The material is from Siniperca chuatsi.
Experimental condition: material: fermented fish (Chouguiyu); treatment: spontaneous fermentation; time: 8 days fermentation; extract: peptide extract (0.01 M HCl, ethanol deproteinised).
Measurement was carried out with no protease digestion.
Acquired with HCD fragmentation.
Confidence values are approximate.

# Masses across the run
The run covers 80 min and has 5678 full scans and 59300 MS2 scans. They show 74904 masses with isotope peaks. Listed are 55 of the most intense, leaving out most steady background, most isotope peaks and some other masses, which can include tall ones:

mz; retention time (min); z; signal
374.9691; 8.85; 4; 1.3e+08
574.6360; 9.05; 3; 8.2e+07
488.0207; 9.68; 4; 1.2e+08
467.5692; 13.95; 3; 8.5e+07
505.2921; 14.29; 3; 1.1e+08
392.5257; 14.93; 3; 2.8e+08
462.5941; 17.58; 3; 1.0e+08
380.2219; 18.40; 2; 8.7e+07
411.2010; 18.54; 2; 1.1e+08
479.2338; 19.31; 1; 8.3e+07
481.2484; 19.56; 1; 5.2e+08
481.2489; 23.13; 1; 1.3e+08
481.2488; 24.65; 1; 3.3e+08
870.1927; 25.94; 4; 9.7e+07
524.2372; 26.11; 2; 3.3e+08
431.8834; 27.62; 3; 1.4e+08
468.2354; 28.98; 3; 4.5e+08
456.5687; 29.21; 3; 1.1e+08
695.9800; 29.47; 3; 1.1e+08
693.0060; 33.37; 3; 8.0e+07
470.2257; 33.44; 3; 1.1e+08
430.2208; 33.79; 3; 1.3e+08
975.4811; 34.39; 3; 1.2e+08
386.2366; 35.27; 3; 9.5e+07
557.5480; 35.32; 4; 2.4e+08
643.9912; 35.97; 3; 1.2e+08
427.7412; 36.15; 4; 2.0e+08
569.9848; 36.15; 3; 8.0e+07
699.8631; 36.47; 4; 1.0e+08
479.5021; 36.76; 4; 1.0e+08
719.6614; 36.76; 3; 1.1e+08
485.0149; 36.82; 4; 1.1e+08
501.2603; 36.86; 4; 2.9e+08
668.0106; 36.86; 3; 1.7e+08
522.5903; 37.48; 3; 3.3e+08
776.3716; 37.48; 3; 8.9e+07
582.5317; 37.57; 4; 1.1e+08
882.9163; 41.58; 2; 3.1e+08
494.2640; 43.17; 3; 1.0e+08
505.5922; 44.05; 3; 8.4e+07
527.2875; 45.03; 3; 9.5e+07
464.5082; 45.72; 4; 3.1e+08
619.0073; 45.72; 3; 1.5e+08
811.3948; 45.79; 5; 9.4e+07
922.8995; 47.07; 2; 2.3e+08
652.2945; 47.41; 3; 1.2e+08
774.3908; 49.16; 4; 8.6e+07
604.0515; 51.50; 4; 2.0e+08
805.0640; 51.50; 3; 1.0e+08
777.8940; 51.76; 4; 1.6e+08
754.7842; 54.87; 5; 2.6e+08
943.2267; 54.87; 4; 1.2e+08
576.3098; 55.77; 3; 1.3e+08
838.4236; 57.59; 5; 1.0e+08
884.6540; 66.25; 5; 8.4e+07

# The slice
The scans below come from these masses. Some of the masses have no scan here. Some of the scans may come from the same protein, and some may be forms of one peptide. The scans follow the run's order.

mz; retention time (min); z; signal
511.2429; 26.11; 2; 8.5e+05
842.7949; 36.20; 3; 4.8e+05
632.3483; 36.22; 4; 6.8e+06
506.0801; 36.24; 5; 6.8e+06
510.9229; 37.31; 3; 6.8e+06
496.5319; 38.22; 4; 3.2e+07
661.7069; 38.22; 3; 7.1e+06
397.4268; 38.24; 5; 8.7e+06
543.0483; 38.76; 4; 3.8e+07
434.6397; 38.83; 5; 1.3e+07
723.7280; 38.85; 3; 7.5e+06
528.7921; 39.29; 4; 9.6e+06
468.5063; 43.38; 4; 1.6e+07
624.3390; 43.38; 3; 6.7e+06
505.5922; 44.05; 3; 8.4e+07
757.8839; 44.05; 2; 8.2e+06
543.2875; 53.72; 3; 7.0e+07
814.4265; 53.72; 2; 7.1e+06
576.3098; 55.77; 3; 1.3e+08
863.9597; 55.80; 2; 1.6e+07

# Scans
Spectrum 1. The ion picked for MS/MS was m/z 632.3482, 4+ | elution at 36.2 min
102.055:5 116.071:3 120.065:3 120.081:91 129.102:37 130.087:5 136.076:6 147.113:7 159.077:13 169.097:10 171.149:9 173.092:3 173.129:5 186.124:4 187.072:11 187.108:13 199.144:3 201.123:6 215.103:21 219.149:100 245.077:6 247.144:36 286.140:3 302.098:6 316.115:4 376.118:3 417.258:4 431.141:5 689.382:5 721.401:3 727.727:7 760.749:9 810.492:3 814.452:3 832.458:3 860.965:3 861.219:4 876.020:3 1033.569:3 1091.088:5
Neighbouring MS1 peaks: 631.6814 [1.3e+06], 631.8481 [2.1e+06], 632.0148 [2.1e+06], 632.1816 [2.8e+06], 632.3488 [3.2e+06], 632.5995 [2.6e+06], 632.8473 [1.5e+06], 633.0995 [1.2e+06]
Assignments: 120.065 = y1, 810.492 = y15²⁺, 876.020 = y16²⁺, 1033.569 = y19²⁺, 689.382 = y19³⁺, 1091.088 = y20²⁺, 727.727 = y20³⁺, 760.749 = y21³⁺, 247.144 = b2, 102.055 = y1-H2O, 173.092 = y2-H2O, 219.149 = a2, 159.077 = internal DA-CO, 171.149 = internal VV-CO, 186.124 = internal KG, 187.072 = internal DA, 187.108 = internal VD-CO, 199.144 = internal VV, 215.103 = internal VD, 245.077 = internal DE, 286.140 = internal VDA, 302.098 = internal DAD, 316.115 = internal ADE, 376.118 = internal DEM, 431.141 = internal DADE, 120.081 = imm. F, 136.076 = imm. Y
Rank 1: FVVDADEMYLKGKLVKKEGGKAT, 0.90

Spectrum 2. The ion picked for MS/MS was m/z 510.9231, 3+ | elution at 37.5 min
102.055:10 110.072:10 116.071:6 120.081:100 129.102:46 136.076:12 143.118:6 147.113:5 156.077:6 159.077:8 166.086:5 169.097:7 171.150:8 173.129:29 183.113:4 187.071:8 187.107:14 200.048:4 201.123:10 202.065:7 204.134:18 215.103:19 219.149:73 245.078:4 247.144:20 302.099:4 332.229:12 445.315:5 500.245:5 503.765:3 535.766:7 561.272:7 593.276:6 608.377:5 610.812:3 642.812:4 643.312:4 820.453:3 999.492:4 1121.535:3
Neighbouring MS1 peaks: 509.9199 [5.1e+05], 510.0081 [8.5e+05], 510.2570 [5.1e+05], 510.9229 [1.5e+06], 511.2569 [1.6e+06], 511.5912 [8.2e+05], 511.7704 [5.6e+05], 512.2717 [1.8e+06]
Relative to scan 1, this peptide measures about 995.62 Da lighter. Shared peaks include that scan's b2. Shifted by that mass, divided by the ion's charge: scan 1's y19²⁺ to 535.766 (y9²⁺ here), y20²⁺ to 593.276 (y10²⁺ here).
Assignments: 147.113 = y1, 204.134 = y2, 332.229 = y3, 445.315 = y4, 608.377 = y5, 999.492 = y8, 500.245 = y8²⁺, 535.766 = y9²⁺, 593.276 = y10²⁺, 642.812 = y11²⁺, 247.144 = b2, 129.102 = y1-H2O, 187.107 = y2-NH3, 820.453 = y7-CH4SO, 503.765 = y9-CH4SO²⁺, 610.812 = y11-CH4SO²⁺, 219.149 = a2, 159.077 = internal DA-CO, 187.071 = internal DA, 215.103 = internal VD, 245.078 = internal DE, 302.099 = internal DAD, 102.055 = imm. E, 120.081 = imm. F, 136.076 = imm. Y, 643.312 = y11²⁺+i
Rank 1: FVVDADEM(+15.99)YLKGK, 0.99

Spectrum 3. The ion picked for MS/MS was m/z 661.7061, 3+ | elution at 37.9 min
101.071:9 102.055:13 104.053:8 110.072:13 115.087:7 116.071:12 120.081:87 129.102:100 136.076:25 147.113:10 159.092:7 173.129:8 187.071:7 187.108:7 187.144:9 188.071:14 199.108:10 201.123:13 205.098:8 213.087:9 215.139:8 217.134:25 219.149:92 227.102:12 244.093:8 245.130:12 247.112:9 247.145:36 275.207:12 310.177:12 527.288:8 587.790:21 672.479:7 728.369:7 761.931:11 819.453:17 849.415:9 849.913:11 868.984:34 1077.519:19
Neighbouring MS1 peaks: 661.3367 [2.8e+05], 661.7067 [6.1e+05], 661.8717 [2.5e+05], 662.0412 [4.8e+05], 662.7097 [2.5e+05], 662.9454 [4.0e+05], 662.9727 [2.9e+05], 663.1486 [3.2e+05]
Against scan 1, the neutral mass is about 543.27 Da lighter. Recurring here: that scan's b2. Shifted by that mass, divided by the ion's charge: that scan's y19²⁺ to 761.931 (y13²⁺ here), y20²⁺ to 819.453 (y14²⁺ here).
Assignments: 147.113 = y1, 275.207 = y2, 672.479 = y6, 761.931 = y13²⁺, 819.453 = y14²⁺, 868.984 = y15²⁺, 247.145 = b2, 129.102 = y1-H2O, 219.149 = a2, 187.071 = internal DA, 102.055 = imm. E, 104.053 = imm. M, 120.081 = imm. F, 136.076 = imm. Y
Rank 1: FVVDADEMYLKGKLVKK, 0.90

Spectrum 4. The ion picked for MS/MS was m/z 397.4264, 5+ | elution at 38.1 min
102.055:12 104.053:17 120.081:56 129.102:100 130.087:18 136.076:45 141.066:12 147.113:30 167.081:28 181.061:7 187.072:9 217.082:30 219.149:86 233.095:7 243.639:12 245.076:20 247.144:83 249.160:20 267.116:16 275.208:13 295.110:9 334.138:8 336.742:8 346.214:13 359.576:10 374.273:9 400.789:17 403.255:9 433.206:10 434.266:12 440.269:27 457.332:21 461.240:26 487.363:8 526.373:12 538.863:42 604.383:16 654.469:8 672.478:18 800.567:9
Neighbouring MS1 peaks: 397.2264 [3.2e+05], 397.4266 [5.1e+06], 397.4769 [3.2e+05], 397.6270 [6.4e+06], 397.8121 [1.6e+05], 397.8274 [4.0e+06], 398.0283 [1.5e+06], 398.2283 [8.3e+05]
The same neutral mass as scan 3, in a different charge state and at about the same time. The peaks in common include that scan's b2, y1, y2 and y6.
Assignments: 147.113 = y1, 275.208 = y2, 374.273 = y3, 487.363 = y4, 672.478 = y6, 336.742 = y6²⁺, 800.567 = y7, 400.789 = y7²⁺, 457.332 = y8²⁺, 538.863 = y9²⁺, 359.576 = y9³⁺, 604.383 = y10²⁺, 403.255 = y10³⁺, 247.144 = b2, 346.214 = b3, 461.240 = b4, 129.102 = y1-H2O, 130.087 = y1-NH3, 219.149 = a2, 187.072 = internal DA, 217.082 = internal DE-CO, 245.076 = internal DE, 267.116 = internal MY-CO, 295.110 = internal MY, 102.055 = imm. E, 104.053 = imm. M, 120.081 = imm. F, 136.076 = imm. Y
Rank 1: FVVDADEMYLKGKLVKK, 0.99

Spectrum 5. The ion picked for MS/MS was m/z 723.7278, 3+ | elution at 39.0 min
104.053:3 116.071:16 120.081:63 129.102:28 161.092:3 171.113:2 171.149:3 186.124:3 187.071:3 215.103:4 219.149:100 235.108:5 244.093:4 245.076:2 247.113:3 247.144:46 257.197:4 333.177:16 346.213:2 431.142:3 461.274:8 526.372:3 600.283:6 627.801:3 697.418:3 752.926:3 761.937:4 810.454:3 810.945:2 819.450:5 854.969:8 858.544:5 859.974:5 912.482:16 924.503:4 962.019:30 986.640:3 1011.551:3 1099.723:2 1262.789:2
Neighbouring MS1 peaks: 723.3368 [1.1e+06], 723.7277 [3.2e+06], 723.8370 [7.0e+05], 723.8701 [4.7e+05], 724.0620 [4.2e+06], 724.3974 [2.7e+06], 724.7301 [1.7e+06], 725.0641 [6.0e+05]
Against scan 3, the neutral mass is about 186.07 Da heavier. The peaks in common include that scan's b2. Moved by the same mass, divided by the ion's charge: scan 3's y1 to 333.177 (y3 here), y2 to 461.274 (y4 here), y6 to 858.544 (y8 here), y14²⁺ to 912.482 (y16²⁺ here), y15²⁺ to 962.019 (y17²⁺ here).
Assignments: 333.177 = y3, 461.274 = y4, 858.544 = y8, 986.640 = y9, 1099.723 = y10, 1262.789 = y11, 697.418 = y12²⁺, 761.937 = y13²⁺, 819.450 = y14²⁺, 912.482 = y16²⁺, 962.019 = y17²⁺, 1011.551 = y18²⁺, 247.144 = b2, 346.213 = b3, 187.071 = y2-H2O, 752.926 = y13-H2O²⁺, 810.454 = y14-H2O²⁺, 810.945 = y14-NH3²⁺, 219.149 = a2, 186.124 = internal KG, 215.103 = internal VD, 245.076 = internal DE, 257.197 = internal KK, 431.142 = internal DADE, 104.053 = imm. M, 120.081 = imm. F
Rank 1: FVVDADEMYLKGKLVKKEG, 0.99

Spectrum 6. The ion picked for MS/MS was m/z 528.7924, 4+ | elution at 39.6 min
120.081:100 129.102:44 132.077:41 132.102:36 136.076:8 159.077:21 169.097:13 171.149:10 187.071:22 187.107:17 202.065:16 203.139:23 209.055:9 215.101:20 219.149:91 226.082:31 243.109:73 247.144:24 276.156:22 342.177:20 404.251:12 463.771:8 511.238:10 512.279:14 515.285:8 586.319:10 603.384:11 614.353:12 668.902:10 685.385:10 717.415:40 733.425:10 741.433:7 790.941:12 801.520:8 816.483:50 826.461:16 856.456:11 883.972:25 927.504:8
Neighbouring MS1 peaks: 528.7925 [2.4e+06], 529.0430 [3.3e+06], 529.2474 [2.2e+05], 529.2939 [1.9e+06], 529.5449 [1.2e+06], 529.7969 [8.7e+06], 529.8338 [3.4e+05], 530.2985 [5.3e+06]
Relative to scan 5, this peptide measures about 57.02 Da lighter. The peaks in common include that scan's b2. Moved by the same mass, divided by the ion's charge: scan 5's y3 to 276.156 (y2 here), y4 to 404.251 (y3 here), y8 to 801.520 (y7 here), y12²⁺ to 668.902 (y11²⁺ here), y13²⁺ to 733.425 (y12²⁺ here).
Assignments: 276.156 = y2, 404.251 = y3, 801.520 = y7, 603.384 = y10²⁺, 668.902 = y11²⁺, 733.425 = y12²⁺, 790.941 = y13²⁺, 826.461 = y14²⁺, 883.972 = y15²⁺, 247.144 = b2, 219.149 = a2, 120.081 = imm. F, 136.076 = imm. Y
Rank 1: FVVDADEMYLKGKLVKKE, 0.99

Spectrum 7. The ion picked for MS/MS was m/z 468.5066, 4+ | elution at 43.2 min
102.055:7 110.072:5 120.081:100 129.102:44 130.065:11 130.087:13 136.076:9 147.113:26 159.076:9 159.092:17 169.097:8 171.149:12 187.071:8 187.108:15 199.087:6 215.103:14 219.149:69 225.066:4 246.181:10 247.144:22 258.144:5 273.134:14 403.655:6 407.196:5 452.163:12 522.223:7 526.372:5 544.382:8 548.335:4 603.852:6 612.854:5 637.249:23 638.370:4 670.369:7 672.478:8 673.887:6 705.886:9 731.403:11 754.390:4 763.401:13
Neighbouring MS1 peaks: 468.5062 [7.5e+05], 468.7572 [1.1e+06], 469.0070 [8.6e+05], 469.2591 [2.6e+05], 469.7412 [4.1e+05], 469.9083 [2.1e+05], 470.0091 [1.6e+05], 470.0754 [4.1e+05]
Compared with scan 2, this peptide measures about 340.25 Da heavier. The peaks in common include that scan's b2 and y1. Shifted by that mass, divided by the ion's charge: that scan's y2 to 544.382 (y5 here), y3 to 672.478 (y6 here), y8²⁺ to 670.369 (y11²⁺ here), y9²⁺ to 705.886 (y12²⁺ here), y10²⁺ to 763.401 (y13²⁺ here).
Assignments: 147.113 = y1, 246.181 = y2, 544.382 = y5, 672.478 = y6, 548.335 = y9²⁺, 612.854 = y10²⁺, 670.369 = y11²⁺, 705.886 = y12²⁺, 763.401 = y13²⁺, 247.144 = b2, 129.102 = y1-H2O, 130.087 = y1-NH3, 603.852 = y10-H2O²⁺, 638.370 = y11-CH4SO²⁺, 673.887 = y12-CH4SO²⁺, 731.403 = y13-CH4SO²⁺, 754.390 = y13-H2O²⁺, 219.149 = a2, 159.076 = internal DA-CO, 187.071 = internal DA, 187.108 = internal VD-CO, 215.103 = internal VD, 102.055 = imm. E, 120.081 = imm. F, 136.076 = imm. Y
Rank 1: FVVDADEM(+15.99)YLKGKLVK, 0.99

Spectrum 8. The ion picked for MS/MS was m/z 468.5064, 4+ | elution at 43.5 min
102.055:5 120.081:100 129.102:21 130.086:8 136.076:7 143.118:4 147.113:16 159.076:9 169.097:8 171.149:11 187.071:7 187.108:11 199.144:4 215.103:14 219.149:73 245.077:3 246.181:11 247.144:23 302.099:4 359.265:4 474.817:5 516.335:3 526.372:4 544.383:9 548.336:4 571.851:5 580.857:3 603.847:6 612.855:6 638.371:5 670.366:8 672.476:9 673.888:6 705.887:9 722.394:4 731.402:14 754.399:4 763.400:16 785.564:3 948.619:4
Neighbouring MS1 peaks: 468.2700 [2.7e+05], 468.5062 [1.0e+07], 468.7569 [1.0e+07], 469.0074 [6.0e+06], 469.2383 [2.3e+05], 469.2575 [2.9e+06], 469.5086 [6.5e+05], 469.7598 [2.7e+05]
The same precursor as scan 7 and at about the same time. Shared peaks include that scan's y2, y5, y6, y9²⁺, y10²⁺, y11²⁺, y12²⁺ and y13²⁺.
Assignments: 147.113 = y1, 246.181 = y2, 359.265 = y3, 544.383 = y5, 672.476 = y6, 785.564 = y7, 948.619 = y8, 474.817 = y8²⁺, 548.336 = y9²⁺, 612.855 = y10²⁺, 670.366 = y11²⁺, 705.887 = y12²⁺, 763.400 = y13²⁺, 247.144 = b2, 129.102 = y1-H2O, 130.086 = y1-NH3, 516.335 = y9-CH4SO²⁺, 580.857 = y10-CH4SO²⁺, 603.847 = y10-H2O²⁺, 638.371 = y11-CH4SO²⁺, 673.888 = y12-CH4SO²⁺, 731.402 = y13-CH4SO²⁺, 754.399 = y13-H2O²⁺, 219.149 = a2, 159.076 = internal DA-CO, 171.149 = internal VV-CO, 187.071 = internal DA, 187.108 = internal VD-CO, 199.144 = internal VV, 215.103 = internal VD, 245.077 = internal DE, 302.099 = internal DAD, 102.055 = imm. E, 120.081 = imm. F, 136.076 = imm. Y
Rank 1: FVVDADEM(+15.99)YLKGKLVK, 0.99

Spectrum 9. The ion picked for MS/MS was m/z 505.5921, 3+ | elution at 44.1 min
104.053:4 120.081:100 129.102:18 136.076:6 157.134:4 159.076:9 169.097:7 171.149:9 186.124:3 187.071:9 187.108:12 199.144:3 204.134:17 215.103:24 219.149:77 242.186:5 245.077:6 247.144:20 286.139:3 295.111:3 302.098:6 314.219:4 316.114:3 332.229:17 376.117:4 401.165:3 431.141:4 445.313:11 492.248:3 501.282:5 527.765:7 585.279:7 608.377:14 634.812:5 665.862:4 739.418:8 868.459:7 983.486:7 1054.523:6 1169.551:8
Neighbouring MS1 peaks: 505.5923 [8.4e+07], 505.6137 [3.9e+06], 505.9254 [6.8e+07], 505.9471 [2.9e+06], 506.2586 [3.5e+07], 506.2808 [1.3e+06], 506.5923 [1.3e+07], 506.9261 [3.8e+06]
Relative to scan 2, the neutral mass is about 15.99 Da lighter. Recurring here: scan 2's b2, y2, y3, y4 and y5. Shifted by that mass, divided by the ion's charge: that scan's y8 to 983.486, y8²⁺ to 492.248, y9²⁺ to 527.765, y10²⁺ to 585.279, y11²⁺ to 634.812.
Assignments: 204.134 = y2, 332.229 = y3, 445.313 = y4, 608.377 = y5, 739.418 = y6, 868.459 = y7, 983.486 = y8, 492.248 = y8²⁺, 1054.523 = y9, 527.765 = y9²⁺, 1169.551 = y10, 585.279 = y10²⁺, 634.812 = y11²⁺, 247.144 = b2, 129.102 = y1-H2O, 186.124 = y2-H2O, 187.108 = y2-NH3, 314.219 = y3-H2O, 219.149 = a2, 159.076 = internal DA-CO, 171.149 = internal VV-CO, 187.071 = internal DA, 199.144 = internal VV, 215.103 = internal VD, 242.186 = internal LK, 245.077 = internal DE, 286.139 = internal VDA, 295.111 = internal MY, 302.098 = internal DAD, 316.114 = internal ADE, 376.117 = internal DEM, 401.165 = internal VDAD, 431.141 = internal DADE, 104.053 = imm. M, 120.081 = imm. F, 136.076 = imm. Y
Rank 1: FVVDADEMYLKGK, 0.99

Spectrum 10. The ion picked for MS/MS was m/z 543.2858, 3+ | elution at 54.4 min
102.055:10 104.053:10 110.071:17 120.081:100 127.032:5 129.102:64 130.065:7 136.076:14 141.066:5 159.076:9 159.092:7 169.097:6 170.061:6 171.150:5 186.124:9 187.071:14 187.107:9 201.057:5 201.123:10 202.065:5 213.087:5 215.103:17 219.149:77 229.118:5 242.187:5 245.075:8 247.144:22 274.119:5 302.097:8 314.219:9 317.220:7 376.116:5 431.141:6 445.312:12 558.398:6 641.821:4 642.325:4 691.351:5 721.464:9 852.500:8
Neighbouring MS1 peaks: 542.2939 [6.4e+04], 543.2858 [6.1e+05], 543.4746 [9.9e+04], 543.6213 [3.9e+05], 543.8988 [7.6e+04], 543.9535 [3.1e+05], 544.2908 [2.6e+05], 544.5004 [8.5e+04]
Relative to scan 9, the neutral mass is about 113.08 Da heavier. The peaks in common include that scan's b2. Moved by the same mass: scan 9's y2 to 317.220 (y3 here), y3 to 445.312 (y4 here), y4 to 558.398 (y5 here), y5 to 721.464 (y6 here), y6 to 852.500 (y7 here).
Assignments: 317.220 = y3, 445.312 = y4, 558.398 = y5, 721.464 = y6, 852.500 = y7, 641.821 = y11²⁺, 691.351 = y12²⁺, 247.144 = b2, 242.187 = y2-H2O, 219.149 = a2, 159.076 = internal DA-CO, 186.124 = internal KG, 187.071 = internal DA, 187.107 = internal VD-CO, 215.103 = internal VD, 245.075 = internal DE, 302.097 = internal DAD, 314.219 = internal KGK, 376.116 = internal DEM, 431.141 = internal DADE, 102.055 = imm. E, 104.053 = imm. M, 120.081 = imm. F, 136.076 = imm. Y, 642.325 = y11²⁺+i
Rank 1: FVVDADEMYLKGKL, 0.99

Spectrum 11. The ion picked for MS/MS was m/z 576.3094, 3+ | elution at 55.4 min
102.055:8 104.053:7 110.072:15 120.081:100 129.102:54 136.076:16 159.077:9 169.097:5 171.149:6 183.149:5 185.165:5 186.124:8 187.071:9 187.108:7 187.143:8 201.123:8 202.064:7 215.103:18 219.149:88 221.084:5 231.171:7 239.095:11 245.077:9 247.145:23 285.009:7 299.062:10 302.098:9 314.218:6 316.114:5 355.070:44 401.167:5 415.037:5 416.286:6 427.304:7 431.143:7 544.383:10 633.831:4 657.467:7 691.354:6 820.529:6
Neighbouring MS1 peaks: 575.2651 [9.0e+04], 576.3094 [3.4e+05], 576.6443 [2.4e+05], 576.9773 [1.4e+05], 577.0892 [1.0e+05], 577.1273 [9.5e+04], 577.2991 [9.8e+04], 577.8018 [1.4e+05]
Relative to scan 10, this peptide measures about 99.07 Da heavier. The peaks in common include scan 10's b2. Shifted by that mass, divided by the ion's charge: scan 10's y3 to 416.286 (y4 here), y4 to 544.383 (y5 here), y5 to 657.467 (y6 here), y6 to 820.529 (y7 here), y11²⁺ to 691.354 (y12²⁺ here).
Assignments: 231.171 = y2, 416.286 = y4, 544.383 = y5, 657.467 = y6, 820.529 = y7, 691.354 = y12²⁺, 247.145 = b2, 219.149 = a2, 159.077 = internal DA-CO, 186.124 = internal KG, 187.071 = internal DA, 187.108 = internal VD-CO, 215.103 = internal VD, 245.077 = internal DE, 302.098 = internal DAD, 314.218 = internal KGK, 316.114 = internal ADE, 401.167 = internal VDAD, 427.304 = internal LKGK, 431.143 = internal DADE, 102.055 = imm. E, 104.053 = imm. M, 120.081 = imm. F, 136.076 = imm. Y
Rank 1: FVVDADEMYLKGKLV, 0.99

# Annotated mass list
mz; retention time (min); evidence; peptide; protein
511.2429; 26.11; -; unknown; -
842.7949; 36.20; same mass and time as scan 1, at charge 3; FVVDADEMYLKGKLVKKEGGKAT; Fast skeletal muscle myosin heavy chain isoform 3 (G0YU50)
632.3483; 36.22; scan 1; FVVDADEMYLKGKLVKKEGGKAT; Fast skeletal muscle myosin heavy chain isoform 3 (G0YU50)
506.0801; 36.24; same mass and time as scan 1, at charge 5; FVVDADEMYLKGKLVKKEGGKAT; Fast skeletal muscle myosin heavy chain isoform 3 (G0YU50)
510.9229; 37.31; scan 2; FVVDADEM(+15.99)YLKGK; Fast skeletal muscle myosin heavy chain isoform 3 (G0YU50)
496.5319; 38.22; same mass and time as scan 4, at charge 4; FVVDADEMYLKGKLVKK; Fast skeletal muscle myosin heavy chain isoform 3 (G0YU50)
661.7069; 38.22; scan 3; FVVDADEMYLKGKLVKK; Fast skeletal muscle myosin heavy chain isoform 3 (G0YU50)
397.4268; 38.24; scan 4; FVVDADEMYLKGKLVKK; Fast skeletal muscle myosin heavy chain isoform 3 (G0YU50)
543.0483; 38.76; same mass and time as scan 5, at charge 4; FVVDADEMYLKGKLVKKEG; Fast skeletal muscle myosin heavy chain isoform 3 (G0YU50)
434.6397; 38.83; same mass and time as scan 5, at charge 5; FVVDADEMYLKGKLVKKEG; Fast skeletal muscle myosin heavy chain isoform 3 (G0YU50)
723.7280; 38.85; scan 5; FVVDADEMYLKGKLVKKEG; Fast skeletal muscle myosin heavy chain isoform 3 (G0YU50)
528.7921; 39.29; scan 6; FVVDADEMYLKGKLVKKE; Fast skeletal muscle myosin heavy chain isoform 3 (G0YU50)
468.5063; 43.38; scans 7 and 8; FVVDADEM(+15.99)YLKGKLVK; Fast skeletal muscle myosin heavy chain isoform 3 (G0YU50)
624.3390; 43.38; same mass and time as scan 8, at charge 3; FVVDADEM(+15.99)YLKGKLVK; Fast skeletal muscle myosin heavy chain isoform 3 (G0YU50)
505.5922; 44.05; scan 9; FVVDADEMYLKGK; Fast skeletal muscle myosin heavy chain isoform 3 (G0YU50)
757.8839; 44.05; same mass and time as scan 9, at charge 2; FVVDADEMYLKGK; Fast skeletal muscle myosin heavy chain isoform 3 (G0YU50)
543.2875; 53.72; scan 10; FVVDADEMYLKGKL; Fast skeletal muscle myosin heavy chain isoform 3 (G0YU50)
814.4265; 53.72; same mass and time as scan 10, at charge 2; FVVDADEMYLKGKL; Fast skeletal muscle myosin heavy chain isoform 3 (G0YU50)
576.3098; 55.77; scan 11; FVVDADEMYLKGKLV; Fast skeletal muscle myosin heavy chain isoform 3 (G0YU50)
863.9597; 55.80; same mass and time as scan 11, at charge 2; FVVDADEMYLKGKLV; Fast skeletal muscle myosin heavy chain isoform 3 (G0YU50)

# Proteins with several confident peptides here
- Scans 1, 2, 3, 4, 5, 6, 7, 8, 9, 10 and 11: 8 peptides of Fast skeletal muscle myosin heavy chain isoform 3 (G0YU50, Siniperca chuatsi). These scans cover residues 39-61 of its 1937 residues.